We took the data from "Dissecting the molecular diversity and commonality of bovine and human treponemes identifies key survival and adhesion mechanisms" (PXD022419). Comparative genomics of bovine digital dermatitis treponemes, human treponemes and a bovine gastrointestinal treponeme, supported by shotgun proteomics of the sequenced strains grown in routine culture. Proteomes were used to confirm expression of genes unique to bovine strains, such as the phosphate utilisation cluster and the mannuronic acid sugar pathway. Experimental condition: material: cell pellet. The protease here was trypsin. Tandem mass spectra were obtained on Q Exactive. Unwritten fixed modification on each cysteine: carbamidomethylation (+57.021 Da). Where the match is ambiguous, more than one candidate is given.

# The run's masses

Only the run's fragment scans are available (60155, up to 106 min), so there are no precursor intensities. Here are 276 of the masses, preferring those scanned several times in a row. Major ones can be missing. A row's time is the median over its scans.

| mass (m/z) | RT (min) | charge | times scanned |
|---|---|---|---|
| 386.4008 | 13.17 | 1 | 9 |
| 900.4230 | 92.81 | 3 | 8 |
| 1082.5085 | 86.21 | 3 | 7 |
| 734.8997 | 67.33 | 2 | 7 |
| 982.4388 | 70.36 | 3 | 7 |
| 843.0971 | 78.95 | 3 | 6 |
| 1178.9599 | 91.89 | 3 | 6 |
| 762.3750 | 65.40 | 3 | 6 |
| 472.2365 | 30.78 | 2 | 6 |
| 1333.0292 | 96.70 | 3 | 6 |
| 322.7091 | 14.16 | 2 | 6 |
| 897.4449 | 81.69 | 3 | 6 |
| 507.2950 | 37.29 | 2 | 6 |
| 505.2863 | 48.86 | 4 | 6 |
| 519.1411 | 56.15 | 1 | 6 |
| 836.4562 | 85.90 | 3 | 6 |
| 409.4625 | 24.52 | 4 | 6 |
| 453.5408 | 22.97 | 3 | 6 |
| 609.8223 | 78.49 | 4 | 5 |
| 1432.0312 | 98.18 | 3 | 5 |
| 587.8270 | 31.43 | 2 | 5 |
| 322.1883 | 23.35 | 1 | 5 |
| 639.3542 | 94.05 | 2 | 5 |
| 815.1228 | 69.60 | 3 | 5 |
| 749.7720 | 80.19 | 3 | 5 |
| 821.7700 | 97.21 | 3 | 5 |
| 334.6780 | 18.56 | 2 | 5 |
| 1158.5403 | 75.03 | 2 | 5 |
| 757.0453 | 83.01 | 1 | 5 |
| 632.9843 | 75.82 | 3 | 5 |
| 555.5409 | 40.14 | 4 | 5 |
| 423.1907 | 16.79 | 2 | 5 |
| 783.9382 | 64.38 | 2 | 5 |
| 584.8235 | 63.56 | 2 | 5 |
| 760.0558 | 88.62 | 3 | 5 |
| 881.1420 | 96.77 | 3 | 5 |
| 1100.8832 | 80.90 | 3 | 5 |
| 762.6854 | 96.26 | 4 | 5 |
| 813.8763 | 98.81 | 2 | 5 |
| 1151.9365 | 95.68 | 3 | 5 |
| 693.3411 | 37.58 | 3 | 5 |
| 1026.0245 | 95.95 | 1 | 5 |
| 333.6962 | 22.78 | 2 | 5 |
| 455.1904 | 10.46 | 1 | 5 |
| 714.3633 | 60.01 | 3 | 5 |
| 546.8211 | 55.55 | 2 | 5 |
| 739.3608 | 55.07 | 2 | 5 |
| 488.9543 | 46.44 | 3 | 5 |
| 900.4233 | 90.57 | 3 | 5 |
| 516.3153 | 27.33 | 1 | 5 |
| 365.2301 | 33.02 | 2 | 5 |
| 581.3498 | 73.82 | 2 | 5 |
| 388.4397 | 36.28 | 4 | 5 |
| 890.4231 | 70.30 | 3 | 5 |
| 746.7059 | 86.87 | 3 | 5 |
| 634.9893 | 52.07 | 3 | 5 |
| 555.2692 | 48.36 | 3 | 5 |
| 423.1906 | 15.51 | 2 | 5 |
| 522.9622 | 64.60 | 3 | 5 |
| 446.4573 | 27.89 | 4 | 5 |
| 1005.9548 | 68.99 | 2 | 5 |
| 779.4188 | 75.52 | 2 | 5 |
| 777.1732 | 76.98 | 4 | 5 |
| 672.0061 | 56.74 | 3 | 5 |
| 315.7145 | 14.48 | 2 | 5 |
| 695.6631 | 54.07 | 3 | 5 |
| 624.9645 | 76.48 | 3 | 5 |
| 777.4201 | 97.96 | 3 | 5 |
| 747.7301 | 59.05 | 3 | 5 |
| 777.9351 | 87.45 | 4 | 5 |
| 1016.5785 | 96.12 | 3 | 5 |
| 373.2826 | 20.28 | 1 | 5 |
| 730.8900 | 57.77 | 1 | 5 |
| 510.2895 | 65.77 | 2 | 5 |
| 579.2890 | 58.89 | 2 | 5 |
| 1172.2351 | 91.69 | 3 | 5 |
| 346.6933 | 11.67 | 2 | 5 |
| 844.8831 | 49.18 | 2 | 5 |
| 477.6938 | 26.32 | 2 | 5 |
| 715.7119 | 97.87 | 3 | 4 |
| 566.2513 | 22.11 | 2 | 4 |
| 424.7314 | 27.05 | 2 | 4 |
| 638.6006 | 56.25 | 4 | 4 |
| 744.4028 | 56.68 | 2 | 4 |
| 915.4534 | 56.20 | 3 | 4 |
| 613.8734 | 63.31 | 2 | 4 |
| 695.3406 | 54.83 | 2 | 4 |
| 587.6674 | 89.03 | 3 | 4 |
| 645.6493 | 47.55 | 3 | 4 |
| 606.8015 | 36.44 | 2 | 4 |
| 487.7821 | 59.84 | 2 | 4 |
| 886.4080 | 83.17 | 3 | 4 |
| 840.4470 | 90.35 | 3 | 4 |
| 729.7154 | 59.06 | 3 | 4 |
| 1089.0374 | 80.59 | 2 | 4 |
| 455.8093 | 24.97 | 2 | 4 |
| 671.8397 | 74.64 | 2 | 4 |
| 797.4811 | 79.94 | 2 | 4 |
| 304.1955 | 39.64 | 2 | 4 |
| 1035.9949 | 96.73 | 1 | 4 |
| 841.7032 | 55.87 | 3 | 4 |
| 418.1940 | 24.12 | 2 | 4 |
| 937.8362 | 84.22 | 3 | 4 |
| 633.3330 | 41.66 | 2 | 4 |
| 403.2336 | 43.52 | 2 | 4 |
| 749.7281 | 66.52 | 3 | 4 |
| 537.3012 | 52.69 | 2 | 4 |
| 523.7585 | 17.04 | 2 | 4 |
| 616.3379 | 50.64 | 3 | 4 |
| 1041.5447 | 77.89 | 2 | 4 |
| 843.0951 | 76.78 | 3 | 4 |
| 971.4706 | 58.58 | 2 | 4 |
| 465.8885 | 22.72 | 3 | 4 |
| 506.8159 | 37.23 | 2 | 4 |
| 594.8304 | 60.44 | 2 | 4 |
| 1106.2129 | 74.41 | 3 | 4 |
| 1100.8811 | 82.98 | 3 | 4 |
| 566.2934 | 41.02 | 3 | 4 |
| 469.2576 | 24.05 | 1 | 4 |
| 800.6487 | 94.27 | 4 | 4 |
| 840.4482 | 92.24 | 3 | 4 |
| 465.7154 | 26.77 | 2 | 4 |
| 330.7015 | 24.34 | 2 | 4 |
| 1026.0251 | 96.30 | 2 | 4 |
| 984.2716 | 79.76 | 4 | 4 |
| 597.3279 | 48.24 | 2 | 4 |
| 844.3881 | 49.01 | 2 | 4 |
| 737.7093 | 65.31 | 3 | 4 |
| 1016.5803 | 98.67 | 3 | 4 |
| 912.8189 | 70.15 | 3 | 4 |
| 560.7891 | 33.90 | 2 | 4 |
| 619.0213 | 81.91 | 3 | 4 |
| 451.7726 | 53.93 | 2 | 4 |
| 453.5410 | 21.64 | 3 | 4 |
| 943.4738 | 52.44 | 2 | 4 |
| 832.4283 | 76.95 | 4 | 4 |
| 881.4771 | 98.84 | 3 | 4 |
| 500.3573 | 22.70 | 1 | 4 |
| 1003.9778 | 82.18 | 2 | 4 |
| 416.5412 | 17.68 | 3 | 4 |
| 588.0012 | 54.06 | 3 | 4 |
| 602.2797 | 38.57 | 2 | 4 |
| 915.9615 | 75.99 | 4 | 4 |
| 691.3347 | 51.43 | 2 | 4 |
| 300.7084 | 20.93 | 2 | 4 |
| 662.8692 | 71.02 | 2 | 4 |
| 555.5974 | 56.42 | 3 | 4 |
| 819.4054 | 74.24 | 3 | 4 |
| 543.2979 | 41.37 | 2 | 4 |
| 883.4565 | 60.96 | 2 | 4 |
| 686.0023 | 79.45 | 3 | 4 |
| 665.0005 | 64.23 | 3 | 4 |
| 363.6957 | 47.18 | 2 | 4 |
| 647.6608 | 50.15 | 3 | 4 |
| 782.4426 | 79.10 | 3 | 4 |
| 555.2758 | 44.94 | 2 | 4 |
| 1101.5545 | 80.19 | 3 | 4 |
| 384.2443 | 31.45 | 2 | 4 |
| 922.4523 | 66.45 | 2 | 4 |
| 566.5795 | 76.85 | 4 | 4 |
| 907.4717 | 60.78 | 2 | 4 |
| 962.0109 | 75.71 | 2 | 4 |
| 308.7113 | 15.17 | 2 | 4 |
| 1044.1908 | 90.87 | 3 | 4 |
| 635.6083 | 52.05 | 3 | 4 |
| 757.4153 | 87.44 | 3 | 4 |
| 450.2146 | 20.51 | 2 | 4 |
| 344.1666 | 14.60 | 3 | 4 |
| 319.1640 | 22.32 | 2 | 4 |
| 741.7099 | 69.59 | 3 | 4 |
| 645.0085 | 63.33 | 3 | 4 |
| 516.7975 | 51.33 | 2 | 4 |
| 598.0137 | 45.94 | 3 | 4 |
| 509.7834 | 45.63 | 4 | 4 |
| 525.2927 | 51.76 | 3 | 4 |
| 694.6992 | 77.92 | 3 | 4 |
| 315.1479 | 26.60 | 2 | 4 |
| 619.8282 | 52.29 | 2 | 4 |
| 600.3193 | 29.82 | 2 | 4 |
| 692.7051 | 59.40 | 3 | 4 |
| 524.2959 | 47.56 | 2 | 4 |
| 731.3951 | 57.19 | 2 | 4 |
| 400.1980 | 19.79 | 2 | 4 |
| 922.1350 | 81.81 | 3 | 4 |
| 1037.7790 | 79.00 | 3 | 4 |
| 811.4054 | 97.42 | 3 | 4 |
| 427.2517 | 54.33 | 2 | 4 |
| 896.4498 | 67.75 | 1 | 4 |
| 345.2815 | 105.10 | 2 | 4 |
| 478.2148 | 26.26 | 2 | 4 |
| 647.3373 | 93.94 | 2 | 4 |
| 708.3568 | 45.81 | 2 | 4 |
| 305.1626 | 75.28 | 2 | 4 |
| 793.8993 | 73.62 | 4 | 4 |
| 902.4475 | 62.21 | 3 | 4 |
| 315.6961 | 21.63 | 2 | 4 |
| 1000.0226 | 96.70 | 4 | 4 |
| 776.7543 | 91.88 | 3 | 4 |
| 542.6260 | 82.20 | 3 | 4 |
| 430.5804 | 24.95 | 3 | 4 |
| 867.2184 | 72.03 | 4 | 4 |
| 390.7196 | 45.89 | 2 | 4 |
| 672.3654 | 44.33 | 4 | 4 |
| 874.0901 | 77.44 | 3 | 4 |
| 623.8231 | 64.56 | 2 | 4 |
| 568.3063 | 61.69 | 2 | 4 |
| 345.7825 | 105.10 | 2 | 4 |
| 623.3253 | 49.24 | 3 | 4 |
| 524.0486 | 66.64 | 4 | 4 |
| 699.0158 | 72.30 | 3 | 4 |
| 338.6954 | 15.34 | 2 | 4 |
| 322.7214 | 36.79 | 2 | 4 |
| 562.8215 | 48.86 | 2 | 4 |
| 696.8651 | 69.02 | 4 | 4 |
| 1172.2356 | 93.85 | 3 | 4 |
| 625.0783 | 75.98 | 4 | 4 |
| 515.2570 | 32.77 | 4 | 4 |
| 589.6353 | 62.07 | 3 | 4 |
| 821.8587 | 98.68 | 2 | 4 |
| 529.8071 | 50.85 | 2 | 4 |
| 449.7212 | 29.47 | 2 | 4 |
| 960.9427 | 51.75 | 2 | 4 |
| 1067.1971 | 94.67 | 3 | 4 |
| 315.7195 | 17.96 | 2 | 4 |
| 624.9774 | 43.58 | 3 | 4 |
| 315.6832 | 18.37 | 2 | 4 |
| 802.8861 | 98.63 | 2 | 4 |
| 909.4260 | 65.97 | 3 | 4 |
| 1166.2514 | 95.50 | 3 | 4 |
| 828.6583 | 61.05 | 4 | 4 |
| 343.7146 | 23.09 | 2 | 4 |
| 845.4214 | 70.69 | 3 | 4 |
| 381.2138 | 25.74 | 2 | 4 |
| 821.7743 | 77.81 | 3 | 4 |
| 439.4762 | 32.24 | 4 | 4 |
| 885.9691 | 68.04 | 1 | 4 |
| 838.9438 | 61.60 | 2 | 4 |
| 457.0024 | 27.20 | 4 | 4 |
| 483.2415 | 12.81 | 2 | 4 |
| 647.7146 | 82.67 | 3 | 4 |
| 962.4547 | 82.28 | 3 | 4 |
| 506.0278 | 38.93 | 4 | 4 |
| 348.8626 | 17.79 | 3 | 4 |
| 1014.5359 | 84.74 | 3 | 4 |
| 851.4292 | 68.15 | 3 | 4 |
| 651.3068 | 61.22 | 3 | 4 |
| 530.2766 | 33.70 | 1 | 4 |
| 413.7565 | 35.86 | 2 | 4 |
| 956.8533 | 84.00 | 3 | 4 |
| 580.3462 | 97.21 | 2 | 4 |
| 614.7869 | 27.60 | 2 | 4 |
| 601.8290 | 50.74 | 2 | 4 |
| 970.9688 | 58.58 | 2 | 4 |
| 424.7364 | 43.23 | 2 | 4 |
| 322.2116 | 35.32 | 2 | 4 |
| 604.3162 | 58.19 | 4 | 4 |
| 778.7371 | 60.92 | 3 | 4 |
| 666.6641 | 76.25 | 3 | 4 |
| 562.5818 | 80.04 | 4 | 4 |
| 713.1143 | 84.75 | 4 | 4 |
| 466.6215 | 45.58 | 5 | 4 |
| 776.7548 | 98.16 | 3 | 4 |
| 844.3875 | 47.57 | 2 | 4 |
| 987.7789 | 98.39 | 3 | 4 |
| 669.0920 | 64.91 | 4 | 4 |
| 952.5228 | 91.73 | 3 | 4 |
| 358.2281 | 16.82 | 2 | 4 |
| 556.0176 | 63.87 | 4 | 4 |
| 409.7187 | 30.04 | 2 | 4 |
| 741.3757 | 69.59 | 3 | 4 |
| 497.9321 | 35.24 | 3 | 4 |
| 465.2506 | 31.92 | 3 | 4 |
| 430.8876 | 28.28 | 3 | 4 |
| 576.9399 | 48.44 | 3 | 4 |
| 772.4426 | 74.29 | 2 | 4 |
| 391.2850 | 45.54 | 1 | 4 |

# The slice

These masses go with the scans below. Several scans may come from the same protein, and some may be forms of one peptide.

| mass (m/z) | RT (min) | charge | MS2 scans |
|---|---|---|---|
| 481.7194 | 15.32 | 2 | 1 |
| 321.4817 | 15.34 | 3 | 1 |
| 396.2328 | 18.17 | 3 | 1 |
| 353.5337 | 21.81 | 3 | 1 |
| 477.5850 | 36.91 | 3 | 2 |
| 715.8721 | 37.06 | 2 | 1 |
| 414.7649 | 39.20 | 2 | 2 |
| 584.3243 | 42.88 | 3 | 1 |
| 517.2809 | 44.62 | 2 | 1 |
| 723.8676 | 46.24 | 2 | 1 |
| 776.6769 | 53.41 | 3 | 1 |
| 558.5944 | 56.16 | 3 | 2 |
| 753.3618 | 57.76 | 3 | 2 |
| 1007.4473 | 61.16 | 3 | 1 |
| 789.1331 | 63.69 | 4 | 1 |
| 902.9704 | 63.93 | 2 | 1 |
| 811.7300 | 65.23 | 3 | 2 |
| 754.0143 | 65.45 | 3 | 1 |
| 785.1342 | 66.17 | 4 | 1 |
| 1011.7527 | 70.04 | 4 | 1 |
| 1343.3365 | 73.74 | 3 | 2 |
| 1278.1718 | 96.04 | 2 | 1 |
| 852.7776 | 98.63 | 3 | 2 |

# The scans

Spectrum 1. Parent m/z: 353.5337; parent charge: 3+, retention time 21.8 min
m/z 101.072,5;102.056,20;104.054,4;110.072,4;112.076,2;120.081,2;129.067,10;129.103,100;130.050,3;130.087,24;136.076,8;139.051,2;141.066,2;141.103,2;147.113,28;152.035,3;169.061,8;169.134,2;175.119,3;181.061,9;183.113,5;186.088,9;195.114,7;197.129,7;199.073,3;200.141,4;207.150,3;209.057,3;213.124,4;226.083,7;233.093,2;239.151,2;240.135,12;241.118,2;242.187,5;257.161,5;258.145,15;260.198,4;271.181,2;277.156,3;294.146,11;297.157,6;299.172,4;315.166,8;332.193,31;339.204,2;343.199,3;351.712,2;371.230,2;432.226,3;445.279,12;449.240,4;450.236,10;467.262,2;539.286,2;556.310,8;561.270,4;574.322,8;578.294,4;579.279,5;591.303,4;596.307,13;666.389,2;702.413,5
What each peak is: 101.072 Imm-Q, 102.056 a1, 129.103 y1-H2O, 130.087 y1-NH3, 147.113 y1, 226.083 b2-H2O, 257.161 y2-H2O, 258.145 y2-NH3, 299.172 int LGQ, 315.166 y3-NH3, 332.193 y3, 343.199 y6-NH3^2+, 351.712 y6^2+, 371.230 int LKE, 445.279 y4, 467.262 b4-H2O, 556.310 y5-H2O, 574.322 y5, 596.307 b5-H2O, 702.413 y6
Possible peptides:
1. ENLKELGQK	99%
Protein: Phospho-sugar mutase (pgcA, A0A0B7H150, Treponema phagedenis)

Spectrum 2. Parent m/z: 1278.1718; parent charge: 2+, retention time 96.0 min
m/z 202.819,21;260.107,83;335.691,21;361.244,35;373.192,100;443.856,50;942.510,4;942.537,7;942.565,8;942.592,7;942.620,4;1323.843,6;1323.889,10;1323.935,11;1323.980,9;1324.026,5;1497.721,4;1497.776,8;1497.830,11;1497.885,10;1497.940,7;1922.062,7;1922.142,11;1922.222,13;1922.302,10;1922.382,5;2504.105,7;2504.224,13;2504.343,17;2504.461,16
What each peak is: 260.107 b2, 361.244 y3, 373.192 b3
Possible peptides:
1. MQLINGNQMGELFTDYILLTLK	60%
Protein: Phospho-sugar mutase (pgcA, A0A0B7H150, Treponema phagedenis), if the peptide is right

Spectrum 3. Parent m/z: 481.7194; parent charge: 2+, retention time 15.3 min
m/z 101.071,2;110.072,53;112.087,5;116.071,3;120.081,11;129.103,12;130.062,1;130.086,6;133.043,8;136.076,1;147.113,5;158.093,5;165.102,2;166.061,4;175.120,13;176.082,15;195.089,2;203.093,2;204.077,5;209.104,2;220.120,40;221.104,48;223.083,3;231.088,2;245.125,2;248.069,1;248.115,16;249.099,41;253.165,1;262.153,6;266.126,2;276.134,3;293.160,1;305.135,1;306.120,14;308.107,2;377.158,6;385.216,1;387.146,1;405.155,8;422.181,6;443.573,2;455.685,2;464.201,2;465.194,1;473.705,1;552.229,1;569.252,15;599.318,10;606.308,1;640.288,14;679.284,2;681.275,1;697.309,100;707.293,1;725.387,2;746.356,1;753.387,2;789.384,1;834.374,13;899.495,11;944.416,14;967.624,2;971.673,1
What each peak is: 101.071 a1, 110.072 Imm-H, 112.087 Imm-R-NH3, 120.081 Imm-F, 133.043 Imm-C(cam), 158.093 y1-NH3, 175.120 y1, 195.089 int HG, 245.125 y2-NH3, 248.069 int CS, 248.115 b2-H2O, 249.099 b2-NH3, 262.153 y2, 266.126 b2, 276.134 int GAF, 305.135 b3-H2O, 306.120 b3-NH3, 308.107 int FC, 377.158 b4-NH3, 405.155 y3-NH3, 422.181 y3, 552.229 y4-NH3, 569.252 y4, 640.288 y5, 697.309 y6, 834.374 y7
Possible peptides:
1. QHGAFCSR	99%
Protein: Phospho-sugar mutase (pgcA, A0A0B7H150, Treponema phagedenis)

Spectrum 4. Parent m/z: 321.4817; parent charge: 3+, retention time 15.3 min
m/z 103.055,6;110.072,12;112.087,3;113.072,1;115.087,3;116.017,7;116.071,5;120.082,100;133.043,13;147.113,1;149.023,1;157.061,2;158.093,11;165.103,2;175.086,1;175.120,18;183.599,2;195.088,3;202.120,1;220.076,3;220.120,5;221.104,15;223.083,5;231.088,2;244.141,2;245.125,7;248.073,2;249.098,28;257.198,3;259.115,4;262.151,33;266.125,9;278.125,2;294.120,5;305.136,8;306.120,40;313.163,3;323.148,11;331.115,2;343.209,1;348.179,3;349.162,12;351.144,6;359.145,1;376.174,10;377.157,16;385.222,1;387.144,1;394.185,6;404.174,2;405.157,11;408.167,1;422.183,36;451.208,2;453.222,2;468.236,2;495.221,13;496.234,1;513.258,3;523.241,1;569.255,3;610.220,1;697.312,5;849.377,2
The same neutral mass as scan 3, in a different charge state and at about the same time. Recurring here: scan 3's b2, y1, y2, y3, y4 and y6.
What each peak is: 110.072 Imm-H, 112.087 Imm-R-NH3, 120.082 Imm-F, 133.043 Imm-C(cam), 158.093 y1-NH3, 175.120 y1, 195.088 int HG, 220.076 int CS-CO, 244.141 y2-H2O, 245.125 y2-NH3, 248.073 int CS, 249.098 b2-NH3, 262.151 y2, 266.125 b2, 305.136 b3-H2O, 306.120 b3-NH3, 323.148 b3, 349.162 y6^2+, 351.144 b6^2+, 376.174 b4-H2O, 377.157 b4-NH3, 394.185 b4, 404.174 y3-H2O, 405.157 y3-NH3, 422.183 y3, 523.241 b5-H2O, 569.255 y4, 697.312 y6
Possible peptides:
1. QHGAFCSR	99%
Protein: Phospho-sugar mutase (pgcA, A0A0B7H150, Treponema phagedenis)

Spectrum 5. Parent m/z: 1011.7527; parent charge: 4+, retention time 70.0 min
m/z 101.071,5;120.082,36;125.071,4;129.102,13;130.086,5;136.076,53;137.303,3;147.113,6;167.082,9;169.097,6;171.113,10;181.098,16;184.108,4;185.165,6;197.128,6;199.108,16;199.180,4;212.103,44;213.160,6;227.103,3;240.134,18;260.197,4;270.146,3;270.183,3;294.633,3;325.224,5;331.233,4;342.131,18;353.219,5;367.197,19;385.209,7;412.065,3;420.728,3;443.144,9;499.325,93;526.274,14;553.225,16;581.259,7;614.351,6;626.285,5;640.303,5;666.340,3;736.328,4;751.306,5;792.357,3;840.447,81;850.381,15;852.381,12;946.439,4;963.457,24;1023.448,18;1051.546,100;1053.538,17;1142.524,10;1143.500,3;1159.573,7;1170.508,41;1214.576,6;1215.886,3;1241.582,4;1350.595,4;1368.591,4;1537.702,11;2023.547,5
What each peak is: 101.071 Imm-Q, 120.082 Imm-F, 129.102 y1-H2O, 130.086 y1-NH3, 136.076 Imm-Y, 147.113 y1, 169.097 int PA, 171.113 int LG, 181.098 int PT-H2O, 184.108 int PN-CO, 185.165 a2, 197.128 int VP, 199.108 int PT, 212.103 int PN, 213.160 b2, 227.103 int PE, 240.134 int PAA, 260.197 y2, 270.183 b3, 331.233 y3, 342.131 int EPD, 353.219 int PAAL, 367.197 b4-H2O, 385.209 b4, 420.728 y8^2+, 499.325 y5, 526.274 y10^2+, 553.225 int PNPED, 581.259 int PEDPAA, 614.351 y6, 640.303 int PEQRE, 736.328 b7, 840.447 y8, 850.381 b8, 946.439 b9-NH3, 963.457 b9, 1051.546 y10, 1159.573 b11-H2O, 1214.576 b22-H2O^2+
Possible peptides:
1. VLGDM(+15.99)GFNILTVPEQREPDGNFPTVSYPNPEDPAALK	90%
Protein: Phospho-sugar mutase (pgcA, A0A0B7H150, Treponema phagedenis)

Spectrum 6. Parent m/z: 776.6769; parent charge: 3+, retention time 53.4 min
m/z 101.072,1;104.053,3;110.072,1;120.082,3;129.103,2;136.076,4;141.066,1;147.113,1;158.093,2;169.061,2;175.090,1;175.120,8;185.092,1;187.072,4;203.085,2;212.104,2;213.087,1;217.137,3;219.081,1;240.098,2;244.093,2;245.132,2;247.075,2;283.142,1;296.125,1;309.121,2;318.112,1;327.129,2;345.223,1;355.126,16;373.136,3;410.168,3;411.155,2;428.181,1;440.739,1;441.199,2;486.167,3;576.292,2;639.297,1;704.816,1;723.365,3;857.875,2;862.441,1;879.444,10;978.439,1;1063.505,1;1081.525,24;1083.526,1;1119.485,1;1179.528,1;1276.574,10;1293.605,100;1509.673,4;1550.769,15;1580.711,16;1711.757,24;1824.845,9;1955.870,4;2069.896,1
What each peak is: 104.053 Imm-M, 120.082 Imm-F, 158.093 y1-NH3, 169.061 b2-H2O, 175.090 int MA-CO, 175.120 y1, 185.092 int DP-CO, 187.072 b2, 203.085 int MA, 213.087 int DP, 217.137 int ML-CO, 219.081 int DM-CO, 240.098 b3-H2O, 244.093 int GAD, 245.132 int ML, 247.075 int DM, 318.112 int ADM, 345.223 y3, 355.126 b4-H2O, 373.136 b4, 486.167 b5-H2O, 576.292 y5, 704.816 y12^2+, 723.365 y6, 862.441 y7-NH3, 978.439 y17^2+, 1063.505 y9-H2O, 1081.525 y9, 1179.528 y10-NH3, 1276.574 y11-NH3, 1293.605 y11, 1509.673 y13, 1580.711 y14, 1711.757 y15, 1824.845 y16, 1955.870 y17
Possible peptides:
1. EGADMLMATDPDSDRFACAVR	99%
Protein: Phospho-sugar mutase (pgcA, A0A0B7H150, Treponema phagedenis)

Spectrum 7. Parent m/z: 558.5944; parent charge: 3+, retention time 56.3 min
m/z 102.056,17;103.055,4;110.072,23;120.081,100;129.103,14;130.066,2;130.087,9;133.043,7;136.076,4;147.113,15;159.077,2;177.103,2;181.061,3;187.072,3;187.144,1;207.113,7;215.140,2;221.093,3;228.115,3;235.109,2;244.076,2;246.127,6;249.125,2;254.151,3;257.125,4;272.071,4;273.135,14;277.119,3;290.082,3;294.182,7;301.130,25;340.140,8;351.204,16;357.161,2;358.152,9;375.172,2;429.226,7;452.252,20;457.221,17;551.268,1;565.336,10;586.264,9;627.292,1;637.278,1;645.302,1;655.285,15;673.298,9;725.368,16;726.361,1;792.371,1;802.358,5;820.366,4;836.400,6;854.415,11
What each peak is: 102.056 Imm-E, 110.072 Imm-H, 120.081 Imm-F, 129.103 y1-H2O, 130.087 y1-NH3, 133.043 Imm-C(cam), 136.076 Imm-Y, 147.113 y1, 159.077 int TG, 187.144 int LT-CO, 207.113 int SF-CO, 215.140 int LT, 221.093 int YG, 235.109 int SF, 249.125 int FE-CO, 272.071 int EC-H2O, 273.135 a2, 277.119 int FE, 290.082 int EC, 294.182 y2, 301.130 b2, 340.140 b3-H2O, 351.204 y3, 357.161 int CLT-H2O, 358.152 b3, 375.172 int CLT, 429.226 a4, 452.252 y4, 457.221 b4, 565.336 y5, 586.264 b5, 645.302 a6, 655.285 b6-H2O, 673.298 b6, 725.368 y6, 792.371 a7, 802.358 b7-H2O, 820.366 b7, 836.400 y7-H2O, 854.415 y7
Possible peptides:
1. HYGVESFECLTGFK	99%
Protein: Phospho-sugar mutase (pgcA, A0A0B7H150, Treponema phagedenis)

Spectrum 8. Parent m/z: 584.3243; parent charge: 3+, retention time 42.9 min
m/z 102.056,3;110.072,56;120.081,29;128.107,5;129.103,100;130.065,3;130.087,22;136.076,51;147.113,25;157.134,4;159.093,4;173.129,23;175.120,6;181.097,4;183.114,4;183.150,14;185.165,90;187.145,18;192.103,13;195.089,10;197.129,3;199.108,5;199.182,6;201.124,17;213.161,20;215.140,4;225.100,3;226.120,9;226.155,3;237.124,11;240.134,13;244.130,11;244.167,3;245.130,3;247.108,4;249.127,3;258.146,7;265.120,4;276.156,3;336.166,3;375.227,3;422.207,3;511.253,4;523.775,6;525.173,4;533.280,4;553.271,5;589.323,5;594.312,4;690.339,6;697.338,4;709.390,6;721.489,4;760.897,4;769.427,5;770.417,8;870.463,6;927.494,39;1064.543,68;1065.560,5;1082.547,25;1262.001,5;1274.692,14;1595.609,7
What each peak is: 102.056 Imm-E, 110.072 Imm-H, 129.103 y1-H2O, 130.087 y1-NH3, 136.076 Imm-Y, 147.113 y1, 181.097 int TP-H2O, 185.165 a2, 195.089 int HG, 199.108 int TP, 213.161 b2, 237.124 int YT-CO, 247.108 int YT-H2O, 258.146 y2-H2O, 265.120 int YT, 276.156 y2, 375.227 y3, 511.253 y4-NH3, 523.775 y10-H2O^2+, 589.323 y11^2+, 760.897 y14-H2O^2+, 769.427 y7, 870.463 y8, 927.494 y9, 1064.543 y10, 1274.692 y12
Possible peptides:
1. IVYTPLHGTGALH(+15.99)VEK	75%
Protein: Phospho-sugar mutase (pgcA, A0A0B7H150, Treponema phagedenis), if the peptide is right

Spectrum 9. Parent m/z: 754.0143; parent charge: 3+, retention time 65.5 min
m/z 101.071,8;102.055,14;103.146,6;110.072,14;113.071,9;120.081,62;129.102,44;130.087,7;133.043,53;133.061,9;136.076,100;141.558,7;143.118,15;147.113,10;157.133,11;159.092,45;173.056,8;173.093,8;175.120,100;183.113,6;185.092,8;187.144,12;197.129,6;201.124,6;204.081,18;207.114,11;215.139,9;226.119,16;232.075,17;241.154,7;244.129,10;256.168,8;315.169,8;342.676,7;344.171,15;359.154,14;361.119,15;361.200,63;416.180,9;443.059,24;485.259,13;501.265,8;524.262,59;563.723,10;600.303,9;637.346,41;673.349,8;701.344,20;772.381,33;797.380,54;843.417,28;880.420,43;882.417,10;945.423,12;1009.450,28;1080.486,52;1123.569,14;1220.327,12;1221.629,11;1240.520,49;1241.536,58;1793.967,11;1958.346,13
What each peak is: 102.055 Imm-E, 133.043 Imm-C(cam), 136.076 Imm-Y, 159.092 Imm-W, 173.056 int DG, 173.093 int TA, 175.120 y1, 187.144 int IT-CO, 197.129 int IT-H2O, 204.081 int CA-CO, 215.139 int IT, 226.119 b2-H2O, 232.075 int CA, 244.129 b2, 315.169 int TAAA, 344.171 y2-NH3, 359.154 b3, 361.119 int CAE, 361.200 y2, 416.180 b4, 524.262 y3, 637.346 y4, 673.349 a7, 701.344 b7, 772.381 b8, 797.380 y5, 843.417 b9, 1009.450 y7-CH4SO, 1080.486 y8-CH4SO, 1240.520 y9-CH4SO
Possible peptides:
1. DKDGITAAAICAEM(+15.99)CLYWR	99%
Protein: Phospho-sugar mutase (pgcA, A0A0B7H150, Treponema phagedenis)

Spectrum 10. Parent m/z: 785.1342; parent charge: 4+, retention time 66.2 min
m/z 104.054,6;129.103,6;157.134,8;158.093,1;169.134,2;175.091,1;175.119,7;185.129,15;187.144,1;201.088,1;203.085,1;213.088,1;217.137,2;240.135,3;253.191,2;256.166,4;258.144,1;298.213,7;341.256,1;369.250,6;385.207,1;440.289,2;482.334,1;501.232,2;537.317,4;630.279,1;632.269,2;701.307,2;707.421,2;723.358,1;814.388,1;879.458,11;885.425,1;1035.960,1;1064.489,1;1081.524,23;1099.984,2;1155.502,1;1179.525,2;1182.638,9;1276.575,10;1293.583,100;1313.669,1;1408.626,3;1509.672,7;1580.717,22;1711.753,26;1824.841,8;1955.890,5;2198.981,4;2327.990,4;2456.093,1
Against scan 6, this peptide measures about 809.50 Da heavier. Recurring here: scan 6's y1, y6, y9, y13, y14, y15, y16 and y17. Moved by the same mass: scan 6's b4 to 1182.638 (b12 here).
What each peak is: 104.054 Imm-M, 157.134 a2, 158.093 y1-NH3, 175.091 int MA-CO, 175.119 y1, 185.129 b2, 201.088 int AE, 203.085 int MA, 213.088 int DP, 240.135 int EK-H2O, 256.166 int AIA, 258.144 int EK, 298.213 b3, 341.256 a4, 369.250 b4, 385.207 int ALAE, 482.334 b5, 723.358 y6, 879.458 y7, 1035.960 y18^2+, 1064.489 y9-NH3, 1081.524 y9, 1099.984 y20^2+, 1155.502 y21-H2O^2+, 1179.525 y10-NH3, 1182.638 b12, 1276.575 y11-NH3, 1313.669 b13, 1408.626 y12, 1509.672 y13, 1580.717 y14, 1711.753 y15, 1824.841 y16, 1955.890 y17, 2198.981 y20, 2327.990 y21, 2456.093 y22
Possible peptides:
1. LAIALAEKEGADMLMATDPDSDRFACAVR	99%
Protein: Phospho-sugar mutase (pgcA, A0A0B7H150, Treponema phagedenis)

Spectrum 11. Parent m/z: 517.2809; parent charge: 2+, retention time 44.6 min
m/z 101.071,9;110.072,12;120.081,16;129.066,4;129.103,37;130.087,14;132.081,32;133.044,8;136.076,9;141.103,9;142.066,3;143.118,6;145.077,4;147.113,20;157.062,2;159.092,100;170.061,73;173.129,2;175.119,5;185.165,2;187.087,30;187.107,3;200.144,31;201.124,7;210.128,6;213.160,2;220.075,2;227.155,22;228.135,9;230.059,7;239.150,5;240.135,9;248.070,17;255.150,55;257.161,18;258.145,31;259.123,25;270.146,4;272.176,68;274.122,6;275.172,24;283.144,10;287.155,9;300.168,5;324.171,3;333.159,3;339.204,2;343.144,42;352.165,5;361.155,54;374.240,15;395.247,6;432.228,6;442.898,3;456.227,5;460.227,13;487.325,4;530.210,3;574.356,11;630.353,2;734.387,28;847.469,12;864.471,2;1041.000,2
What each peak is: 101.071 Imm-Q, 129.103 y1-H2O, 130.087 y1-NH3, 133.044 Imm-C(cam), 147.113 y1, 159.092 Imm-W, 257.161 y2-H2O, 258.145 y2-NH3, 272.176 a2, 275.172 y2, 300.168 b2, 343.144 int ICS-H2O, 361.155 int ICS, 374.240 y3, 487.325 y4, 574.356 y5, 734.387 y6, 847.469 y7
Possible peptides:
1. WICSLVQK	99%
Protein: Phospho-sugar mutase (pgcA, A0A0B7H150, Treponema phagedenis)

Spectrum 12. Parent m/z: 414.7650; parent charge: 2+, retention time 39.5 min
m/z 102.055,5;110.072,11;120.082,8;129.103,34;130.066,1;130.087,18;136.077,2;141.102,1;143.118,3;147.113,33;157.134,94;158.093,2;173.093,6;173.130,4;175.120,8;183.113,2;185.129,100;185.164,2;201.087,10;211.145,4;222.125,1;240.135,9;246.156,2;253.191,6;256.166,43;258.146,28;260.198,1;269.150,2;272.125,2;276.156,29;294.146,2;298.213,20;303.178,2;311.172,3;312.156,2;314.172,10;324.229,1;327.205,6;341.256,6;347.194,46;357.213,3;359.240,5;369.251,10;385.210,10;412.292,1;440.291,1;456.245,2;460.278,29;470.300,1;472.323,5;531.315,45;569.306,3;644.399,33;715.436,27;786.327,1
Against scan 10, this peptide measures about 2308.99 Da lighter. Recurring here: scan 10's b2, b3 and b4.
What each peak is: 102.055 Imm-E, 129.103 y1-H2O, 130.087 y1-NH3, 147.113 y1, 157.134 a2, 173.093 int AE-CO, 185.129 b2, 201.087 int AE, 256.166 int AIA, 258.146 y2-H2O, 276.156 y2, 298.213 b3, 314.172 int LAE, 341.256 a4, 347.194 y3, 369.251 b4, 385.210 int ALAE, 460.278 y4, 531.315 y5, 644.399 y6, 715.436 y7
Possible peptides:
1. LAIALAEK	99%
Protein: Phospho-sugar mutase (pgcA, A0A0B7H150, Treponema phagedenis)

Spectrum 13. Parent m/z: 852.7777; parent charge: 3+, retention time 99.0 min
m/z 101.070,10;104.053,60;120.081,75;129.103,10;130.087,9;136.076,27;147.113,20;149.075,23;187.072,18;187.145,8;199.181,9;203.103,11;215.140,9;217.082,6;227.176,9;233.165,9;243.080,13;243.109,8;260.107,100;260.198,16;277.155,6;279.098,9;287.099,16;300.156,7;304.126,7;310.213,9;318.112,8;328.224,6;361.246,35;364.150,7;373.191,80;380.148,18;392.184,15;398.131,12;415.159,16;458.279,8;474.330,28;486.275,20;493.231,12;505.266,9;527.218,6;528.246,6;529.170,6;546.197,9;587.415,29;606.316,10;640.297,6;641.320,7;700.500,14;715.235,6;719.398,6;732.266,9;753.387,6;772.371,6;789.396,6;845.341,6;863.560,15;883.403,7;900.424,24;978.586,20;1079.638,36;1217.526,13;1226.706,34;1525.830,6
What each peak is: 101.070 Imm-Q, 104.053 Imm-M, 120.081 Imm-F, 129.103 y1-H2O, 130.087 y1-NH3, 136.076 Imm-Y, 147.113 y1, 187.072 int GE, 187.145 int LT-CO, 199.181 int LI-CO, 215.140 int LT, 217.082 int TD, 227.176 int LI, 243.080 b2-NH3, 243.109 int NQ, 260.107 b2, 260.198 y2, 277.155 int YI, 279.098 int DY, 287.099 int N(+0.98)GN, 300.156 int GEL, 310.213 int LLT-H2O, 318.112 int MGE, 328.224 int LLT, 361.246 y3, 364.150 int FTD, 373.191 b3, 380.148 int TDY, 392.184 int DYI, 415.159 int N(+0.98)GNQ, 458.279 a4, 474.330 y4, 486.275 b4, 493.231 int TDYI, 505.266 int DYIL, 527.218 int FTDY, 587.415 y5, 700.500 y6, 772.371 b7, 863.560 y7, 883.403 b8-NH3, 900.424 b8, 978.586 y8, 1079.638 y9, 1217.526 b11, 1226.706 y10
Possible peptides:
1. MQLIN(+0.98)GNQMGELFTDYILLTLK	85%
2. MQLINGN(+0.98)QMGELFTDYILLTLK	10%
The fragments leave the site open.
Protein: Phospho-sugar mutase (pgcA, A0A0B7H150, Treponema phagedenis)

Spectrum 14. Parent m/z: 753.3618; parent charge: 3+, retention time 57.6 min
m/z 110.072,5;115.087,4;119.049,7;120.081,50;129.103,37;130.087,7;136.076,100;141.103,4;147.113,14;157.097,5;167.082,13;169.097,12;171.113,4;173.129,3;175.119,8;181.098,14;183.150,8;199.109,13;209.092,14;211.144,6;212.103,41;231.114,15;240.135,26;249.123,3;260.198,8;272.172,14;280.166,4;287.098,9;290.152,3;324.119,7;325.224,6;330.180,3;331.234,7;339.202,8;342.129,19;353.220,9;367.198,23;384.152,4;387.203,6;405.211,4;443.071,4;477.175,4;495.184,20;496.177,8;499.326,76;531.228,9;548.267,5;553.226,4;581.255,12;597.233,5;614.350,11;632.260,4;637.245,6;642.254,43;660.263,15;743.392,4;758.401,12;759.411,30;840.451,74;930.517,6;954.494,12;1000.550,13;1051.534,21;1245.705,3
Compared with scan 5, the neutral mass is about 1785.92 Da lighter. Shared peaks include that scan's y1, y2, y3, y5, y6, y8 and y10.
What each peak is: 120.081 Imm-F, 129.103 y1-H2O, 130.087 y1-NH3, 136.076 Imm-Y, 141.103 int PA-CO, 147.113 y1, 169.097 int PA, 199.109 a2, 209.092 b2-H2O, 212.103 int PN, 240.135 int PAA, 260.198 y2, 287.098 int DGN, 324.119 b3-H2O, 331.234 y3, 342.129 b3, 353.220 int PAAL, 384.152 int PDGN, 495.184 b5-H2O, 496.177 b5-NH3, 499.326 y5, 553.226 int PNPED, 581.255 int PEDPAA, 614.350 y6, 642.254 b6-H2O, 660.263 b6, 743.392 y7, 840.451 y8, 954.494 y9, 1051.534 y10
Possible peptides:
1. EPDGNFPTVSYPNPEDPAALK	99%
Protein: Phospho-sugar mutase (pgcA, A0A0B7H150, Treponema phagedenis)

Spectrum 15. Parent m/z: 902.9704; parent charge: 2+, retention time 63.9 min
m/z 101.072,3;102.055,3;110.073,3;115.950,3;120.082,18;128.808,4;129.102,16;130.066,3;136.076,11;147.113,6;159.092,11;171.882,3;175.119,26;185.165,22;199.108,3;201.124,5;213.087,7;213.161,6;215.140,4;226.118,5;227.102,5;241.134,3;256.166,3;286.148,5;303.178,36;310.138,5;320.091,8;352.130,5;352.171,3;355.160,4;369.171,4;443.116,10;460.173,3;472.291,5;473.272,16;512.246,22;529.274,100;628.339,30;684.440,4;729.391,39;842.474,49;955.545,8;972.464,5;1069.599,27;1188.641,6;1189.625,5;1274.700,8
What each peak is: 101.072 Imm-Q, 102.055 Imm-E, 120.082 Imm-F, 175.119 y1, 185.165 a2, 199.108 int PE-CO, 201.124 int TV, 213.161 b2, 215.140 int LT, 227.102 int PE, 286.148 y2-NH3, 303.178 y2, 320.091 int GDM(+15.99), 355.160 int PEQ, 512.246 y4-NH3, 529.274 y4, 628.339 y5, 729.391 y6, 842.474 y7, 1069.599 y9
Possible peptides:
1. VLGDM(+15.99)GFNILTVPEQR	95%
Protein: Phospho-sugar mutase (pgcA, A0A0B7H150, Treponema phagedenis)

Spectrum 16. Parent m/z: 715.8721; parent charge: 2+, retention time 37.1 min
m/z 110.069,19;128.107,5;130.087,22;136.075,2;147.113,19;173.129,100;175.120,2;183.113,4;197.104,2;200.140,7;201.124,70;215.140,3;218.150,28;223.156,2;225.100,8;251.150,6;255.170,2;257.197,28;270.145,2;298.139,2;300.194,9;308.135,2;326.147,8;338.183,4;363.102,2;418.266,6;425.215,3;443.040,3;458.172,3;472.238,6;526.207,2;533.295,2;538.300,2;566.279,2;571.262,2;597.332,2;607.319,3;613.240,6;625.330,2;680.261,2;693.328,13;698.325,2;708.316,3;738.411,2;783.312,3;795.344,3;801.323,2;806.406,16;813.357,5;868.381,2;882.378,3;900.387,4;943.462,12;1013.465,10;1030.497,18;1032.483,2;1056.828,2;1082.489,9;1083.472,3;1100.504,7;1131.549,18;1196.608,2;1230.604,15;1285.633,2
What each peak is: 110.069 Imm-H, 130.087 y1-NH3, 147.113 y1, 173.129 a2, 183.113 b2-H2O, 197.104 int SH-CO, 200.140 y2-H2O, 201.124 b2, 218.150 y2, 223.156 int HL-CO, 225.100 int SH, 251.150 int HL, 300.194 b3, 308.135 int TSH-H2O, 326.147 int TSH, 338.183 int SHL, 418.266 y4, 425.215 int VTSH, 472.238 y8^2+, 526.207 int HLCD, 533.295 y5, 566.279 y10^2+, 597.332 a6, 607.319 b6-H2O, 625.330 b6, 693.328 y6, 738.411 b7, 806.406 y7, 943.462 y8, 1013.465 b9, 1030.497 y9, 1082.489 b10-H2O, 1100.504 b10, 1131.549 y10, 1230.604 y11
Possible peptides:
1. SIVTSHLCDSIAK	99%
Protein: Phospho-sugar mutase (pgcA, A0A0B7H150, Treponema phagedenis)

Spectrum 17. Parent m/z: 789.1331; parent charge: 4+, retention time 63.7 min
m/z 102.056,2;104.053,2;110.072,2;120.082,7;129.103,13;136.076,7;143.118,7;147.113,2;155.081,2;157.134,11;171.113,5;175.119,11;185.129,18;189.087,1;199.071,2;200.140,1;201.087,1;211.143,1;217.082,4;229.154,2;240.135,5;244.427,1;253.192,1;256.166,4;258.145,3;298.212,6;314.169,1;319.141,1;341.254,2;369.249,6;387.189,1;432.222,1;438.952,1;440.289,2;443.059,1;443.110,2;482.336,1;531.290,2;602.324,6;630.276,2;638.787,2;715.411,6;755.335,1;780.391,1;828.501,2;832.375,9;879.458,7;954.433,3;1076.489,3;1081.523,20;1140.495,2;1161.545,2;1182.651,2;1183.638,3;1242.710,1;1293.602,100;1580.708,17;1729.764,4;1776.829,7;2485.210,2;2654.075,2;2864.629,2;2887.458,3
Compared with scan 10, this peptide measures about 16.00 Da heavier. The peaks in common include that scan's b3, b4, b5, b12, y1, y7, y9 and y14.
What each peak is: 102.056 Imm-E, 104.053 Imm-M, 120.082 Imm-F, 157.134 a2, 175.119 y1, 185.129 b2, 189.087 int TD-CO, 199.071 int TD-H2O, 201.087 int AE, 217.082 int TD, 256.166 int AIA, 298.212 b3, 314.169 int LAE, 341.254 a4, 369.249 b4, 482.336 b5, 638.787 y11-NH3^2+, 755.335 y13^2+, 879.458 y7, 1081.523 y9, 1182.651 b12, 1293.602 y11, 1580.708 y14
Possible peptides:
1. LAIALAEKEGADM(+15.99)LMATDPDSDRFACAVR	55%
2. LAIALAEKEGADMLM(+15.99)ATDPDSDRFACAVR	35%
The fragments leave the site open.
Protein: Phospho-sugar mutase (pgcA, A0A0B7H150, Treponema phagedenis)
Further peaks fit a co-eluting peptide: GLSEESFLLAVQER (2+), giving 171.113 b2, 258.145 b3, 387.189 b4, 432.222 y3, 531.290 y4, 602.324 y5, 715.411 y6

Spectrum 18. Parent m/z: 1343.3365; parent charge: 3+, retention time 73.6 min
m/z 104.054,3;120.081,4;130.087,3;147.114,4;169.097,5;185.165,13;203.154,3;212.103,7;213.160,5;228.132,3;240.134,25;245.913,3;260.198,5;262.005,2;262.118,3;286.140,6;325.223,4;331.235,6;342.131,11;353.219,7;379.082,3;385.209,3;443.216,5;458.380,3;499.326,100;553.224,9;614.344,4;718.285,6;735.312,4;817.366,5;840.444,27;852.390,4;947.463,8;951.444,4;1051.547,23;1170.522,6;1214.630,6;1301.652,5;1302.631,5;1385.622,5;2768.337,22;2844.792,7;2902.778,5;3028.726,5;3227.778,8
Compared with scan 5, the neutral mass is about 15.99 Da lighter. The peaks in common include scan 5's b4, y1, y2, y3, y5, y6, y8 and y10. Moved by the same mass: scan 5's b9 to 947.463.
What each peak is: 104.054 Imm-M, 120.081 Imm-F, 130.087 y1-NH3, 147.114 y1, 169.097 int PA, 185.165 a2, 212.103 int PN, 213.160 b2, 240.134 int PAA, 260.198 y2, 262.118 int FN, 286.140 int LGD, 331.235 y3, 342.131 int EPD, 353.219 int PAAL, 385.209 b4, 499.326 y5, 553.224 int PNPED, 614.344 y6, 817.366 b8-NH3, 840.444 y8, 947.463 b9, 1051.547 y10, 1301.652 y12, 2768.337 y25
Possible peptides:
1. VLGDMGFNILTVPEQREPDGNFPTVSYPNPEDPAALK	90%
Protein: Phospho-sugar mutase (pgcA, A0A0B7H150, Treponema phagedenis)

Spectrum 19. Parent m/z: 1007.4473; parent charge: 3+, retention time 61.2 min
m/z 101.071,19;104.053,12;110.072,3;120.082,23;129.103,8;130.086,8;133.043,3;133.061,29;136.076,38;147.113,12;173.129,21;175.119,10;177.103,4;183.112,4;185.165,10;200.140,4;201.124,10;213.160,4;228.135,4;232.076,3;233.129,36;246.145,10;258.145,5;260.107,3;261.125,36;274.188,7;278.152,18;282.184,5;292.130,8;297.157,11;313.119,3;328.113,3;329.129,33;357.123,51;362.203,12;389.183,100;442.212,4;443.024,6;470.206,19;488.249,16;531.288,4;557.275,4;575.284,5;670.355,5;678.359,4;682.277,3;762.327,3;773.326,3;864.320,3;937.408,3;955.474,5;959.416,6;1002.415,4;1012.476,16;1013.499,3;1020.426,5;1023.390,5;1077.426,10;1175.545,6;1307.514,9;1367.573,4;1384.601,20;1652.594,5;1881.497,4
What each peak is: 101.071 Imm-Q, 104.053 Imm-M, 110.072 Imm-H, 120.082 Imm-F, 136.076 Imm-Y, 175.119 y1, 260.107 b2, 274.188 y2, 531.288 y5, 678.359 y6, 955.474 y8, 1002.415 b9-H2O, 1012.476 y9, 1020.426 b9, 1175.545 y10
Possible peptides:
1. MQQTGSHSYIYGFEESYGYNFGAEVR	90%
Protein: Phospho-sugar mutase (pgcA, A0A0B7H150, Treponema phagedenis)

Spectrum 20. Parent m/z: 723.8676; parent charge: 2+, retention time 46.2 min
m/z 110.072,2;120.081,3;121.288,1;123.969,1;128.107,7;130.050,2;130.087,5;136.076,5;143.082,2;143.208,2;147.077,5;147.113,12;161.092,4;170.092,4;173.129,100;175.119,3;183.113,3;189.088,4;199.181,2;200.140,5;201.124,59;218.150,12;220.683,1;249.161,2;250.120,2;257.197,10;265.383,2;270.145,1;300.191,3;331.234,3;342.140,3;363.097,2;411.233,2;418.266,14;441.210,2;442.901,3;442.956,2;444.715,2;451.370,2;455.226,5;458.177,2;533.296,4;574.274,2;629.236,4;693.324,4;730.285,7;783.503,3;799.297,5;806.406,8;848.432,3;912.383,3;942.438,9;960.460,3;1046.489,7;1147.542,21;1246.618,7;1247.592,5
Relative to scan 16, the neutral mass is about 15.99 Da heavier. The peaks in common include that scan's b2, b3, y1, y2, y4, y5, y6 and y7. Shifted by that mass, divided by the ion's charge: scan 16's y9 to 1046.489, y10 to 1147.542, y10^2+ to 574.274, y11 to 1246.618.
What each peak is: 110.072 Imm-H, 130.087 y1-NH3, 147.113 y1, 161.092 int TS-CO, 173.129 a2, 183.113 b2-H2O, 189.088 int TS, 200.140 y2-H2O, 201.124 b2, 218.150 y2, 300.191 b3, 331.234 y3, 342.140 int TSH(+15.99), 363.097 int CDS, 418.266 y4, 441.210 int VTSH(+15.99), 455.226 int TSH(+15.99)L, 533.296 y5, 574.274 y10^2+, 693.324 y6, 806.406 y7, 942.438 y8-NH3, 1046.489 y9, 1147.542 y10, 1246.618 y11
Possible peptides:
1. SIVTSH(+15.99)LCDSIAK	75%
Protein: Phospho-sugar mutase (pgcA, A0A0B7H150, Treponema phagedenis), if the peptide is right

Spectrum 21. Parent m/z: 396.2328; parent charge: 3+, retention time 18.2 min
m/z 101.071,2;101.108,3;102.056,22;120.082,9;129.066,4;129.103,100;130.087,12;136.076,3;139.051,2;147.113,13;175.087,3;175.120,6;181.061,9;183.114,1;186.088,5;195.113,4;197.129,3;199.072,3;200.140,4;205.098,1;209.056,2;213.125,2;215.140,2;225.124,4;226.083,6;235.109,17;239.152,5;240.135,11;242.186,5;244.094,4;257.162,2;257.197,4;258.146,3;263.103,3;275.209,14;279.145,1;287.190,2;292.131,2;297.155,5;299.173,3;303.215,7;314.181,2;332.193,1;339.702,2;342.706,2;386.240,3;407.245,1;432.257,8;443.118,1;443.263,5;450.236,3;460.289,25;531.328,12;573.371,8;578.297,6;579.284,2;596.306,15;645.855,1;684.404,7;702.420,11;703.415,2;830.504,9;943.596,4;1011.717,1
Against scan 1, the neutral mass is about 128.10 Da heavier. Recurring here: scan 1's y1. Shifted by that mass: scan 1's y3 to 460.289 (y4 here), y4 to 573.371 (y5 here), y5 to 702.420 (y6 here), y6 to 830.504 (y7 here).
What each peak is: 101.071 Imm-Q, 101.108 Imm-K, 102.056 a1, 129.103 y1-H2O, 130.087 y1-NH3, 147.113 y1, 226.083 b2-H2O, 244.094 b2, 257.197 y2-H2O, 275.209 y2, 287.190 y5^2+, 299.173 int LGQ, 314.181 int GQK, 342.706 y6-H2O^2+, 386.240 y3-NH3, 407.245 y7-NH3^2+, 443.263 y4-NH3, 460.289 y4, 573.371 y5, 596.306 b5-H2O, 684.404 y6-H2O, 702.420 y6, 830.504 y7, 943.596 y8
Possible peptides:
1. ENLKELGQKK	99%
Protein: Phospho-sugar mutase (pgcA, A0A0B7H150, Treponema phagedenis)

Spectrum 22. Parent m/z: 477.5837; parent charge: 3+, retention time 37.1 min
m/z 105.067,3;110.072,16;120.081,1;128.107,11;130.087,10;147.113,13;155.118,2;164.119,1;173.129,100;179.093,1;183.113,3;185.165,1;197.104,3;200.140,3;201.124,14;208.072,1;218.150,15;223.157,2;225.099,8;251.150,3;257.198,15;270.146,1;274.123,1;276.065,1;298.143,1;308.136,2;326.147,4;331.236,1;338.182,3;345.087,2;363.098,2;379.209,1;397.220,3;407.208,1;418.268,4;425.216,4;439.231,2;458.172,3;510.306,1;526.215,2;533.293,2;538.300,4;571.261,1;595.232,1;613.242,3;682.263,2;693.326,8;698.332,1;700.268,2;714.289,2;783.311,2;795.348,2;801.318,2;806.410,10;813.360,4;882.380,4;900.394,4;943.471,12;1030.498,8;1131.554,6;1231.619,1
Same neutral mass as scan 16, in a different charge state and at about the same time. Recurring here: that scan's y2, y4, y5, y6, y7, y8, y9 and y10.
What each peak is: 110.072 Imm-H, 130.087 y1-NH3, 147.113 y1, 173.129 a2, 183.113 b2-H2O, 197.104 int SH-CO, 200.140 y2-H2O, 201.124 b2, 218.150 y2, 223.157 int HL-CO, 225.099 int SH, 251.150 int HL, 274.123 int LC, 276.065 int CD, 308.136 int TSH-H2O, 326.147 int TSH, 331.236 y3, 338.182 int SHL, 345.087 int CDS-H2O, 363.098 int CDS, 418.268 y4, 425.216 int VTSH, 439.231 int TSHL, 533.293 y5, 693.326 y6, 806.410 y7, 943.471 y8, 1030.498 y9, 1131.554 y10
Possible peptides:
1. SIVTSHLCDSIAK	99%
Protein: Phospho-sugar mutase (pgcA, A0A0B7H150, Treponema phagedenis)

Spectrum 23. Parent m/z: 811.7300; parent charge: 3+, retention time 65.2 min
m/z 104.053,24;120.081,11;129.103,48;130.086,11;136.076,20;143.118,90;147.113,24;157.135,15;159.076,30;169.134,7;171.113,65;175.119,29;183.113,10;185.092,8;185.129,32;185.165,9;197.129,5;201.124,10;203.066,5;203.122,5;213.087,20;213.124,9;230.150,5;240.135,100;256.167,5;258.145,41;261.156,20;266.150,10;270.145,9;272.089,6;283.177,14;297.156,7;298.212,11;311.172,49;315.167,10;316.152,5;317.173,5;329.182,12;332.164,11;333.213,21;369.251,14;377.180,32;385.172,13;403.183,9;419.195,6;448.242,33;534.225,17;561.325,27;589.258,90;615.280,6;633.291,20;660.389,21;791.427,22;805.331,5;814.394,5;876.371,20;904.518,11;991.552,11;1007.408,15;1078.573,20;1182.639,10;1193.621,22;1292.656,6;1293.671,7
Against scan 10, this peptide measures about 704.34 Da lighter. Shared peaks include scan 10's b2, b3, b4, b12 and y1. Moved by the same mass: that scan's y9 to 377.180 (y3 here), y13 to 805.331 (y7 here), y14 to 876.371 (y8 here), y15 to 1007.408 (y9 here).
What each peak is: 104.053 Imm-M, 157.135 a2, 175.119 y1, 185.129 b2, 256.167 int AIA, 297.156 int KEG-H2O, 298.212 b3, 315.167 int KEG, 369.251 b4, 377.180 y3, 385.172 int ATDP, 589.258 y5, 805.331 y7, 876.371 y8, 1007.408 y9, 1182.639 b12
Possible peptides:
1. LAIALAEKEGADMLMATDPDSDR	90%
Protein: Phospho-sugar mutase (pgcA, A0A0B7H150, Treponema phagedenis)
Further peaks fit a co-eluting peptide: GLSAVDSSLMVIDSVK (2+), giving 147.113 y1, 171.113 b2, 258.145 b3, 329.182 b4, 333.213 y3, 448.242 y4, 561.325 y5, 660.389 y6, 904.518 y8, 991.552 y9

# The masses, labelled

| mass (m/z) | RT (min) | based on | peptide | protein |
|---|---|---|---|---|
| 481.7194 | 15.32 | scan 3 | QHGAFCSR | pgcA |
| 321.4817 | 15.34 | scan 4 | QHGAFCSR | pgcA |
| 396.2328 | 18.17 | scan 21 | ENLKELGQKK | pgcA |
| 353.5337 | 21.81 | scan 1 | ENLKELGQK | pgcA |
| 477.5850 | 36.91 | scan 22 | SIVTSHLCDSIAK | pgcA |
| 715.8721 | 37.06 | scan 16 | SIVTSHLCDSIAK | pgcA |
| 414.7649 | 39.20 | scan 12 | LAIALAEK | pgcA |
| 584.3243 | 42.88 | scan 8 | IVYTPLHGTGALH(+15.99)VEK (uncertain) | pgcA, if the peptide is right |
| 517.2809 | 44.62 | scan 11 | WICSLVQK | pgcA |
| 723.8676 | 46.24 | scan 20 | SIVTSH(+15.99)LCDSIAK (uncertain) | pgcA, if the peptide is right |
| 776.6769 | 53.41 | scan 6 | EGADMLMATDPDSDRFACAVR | pgcA |
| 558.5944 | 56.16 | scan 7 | HYGVESFECLTGFK | pgcA |
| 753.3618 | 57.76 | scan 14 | EPDGNFPTVSYPNPEDPAALK | pgcA |
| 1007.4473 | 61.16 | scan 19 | MQQTGSHSYIYGFEESYGYNFGAEVR | pgcA |
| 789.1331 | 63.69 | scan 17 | LAIALAEKEGADM(+15.99)LMATDPDSDRFACAVR (site uncertain) | pgcA |
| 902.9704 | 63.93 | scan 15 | VLGDM(+15.99)GFNILTVPEQR | pgcA |
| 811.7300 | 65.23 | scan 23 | LAIALAEKEGADMLMATDPDSDR | pgcA |
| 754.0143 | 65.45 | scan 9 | DKDGITAAAICAEM(+15.99)CLYWR | pgcA |
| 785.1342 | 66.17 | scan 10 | LAIALAEKEGADMLMATDPDSDRFACAVR | pgcA |
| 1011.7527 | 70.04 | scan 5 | VLGDM(+15.99)GFNILTVPEQREPDGNFPTVSYPNPEDPAALK | pgcA |
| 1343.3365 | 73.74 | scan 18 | VLGDMGFNILTVPEQREPDGNFPTVSYPNPEDPAALK | pgcA |
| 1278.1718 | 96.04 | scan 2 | MQLINGNQMGELFTDYILLTLK (uncertain) | pgcA, if the peptide is right |
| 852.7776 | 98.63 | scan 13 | MQLIN(+0.98)GNQMGELFTDYILLTLK (site uncertain) | pgcA |

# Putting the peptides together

- Scans 1, 3, 4, 5, 6, 7, 9, 10, 11, 12, 13, 14, 15, 16, 17, 18, 19, 21, 22 and 23: 16 peptides of Phospho-sugar mutase (pgcA, A0A0B7H150, Treponema phagedenis). These scans cover residues 254-319, 325-346, 360-439, 455-462 and 487-496 of its 585 residues. Scans 2, 8 and 20 may belong here too.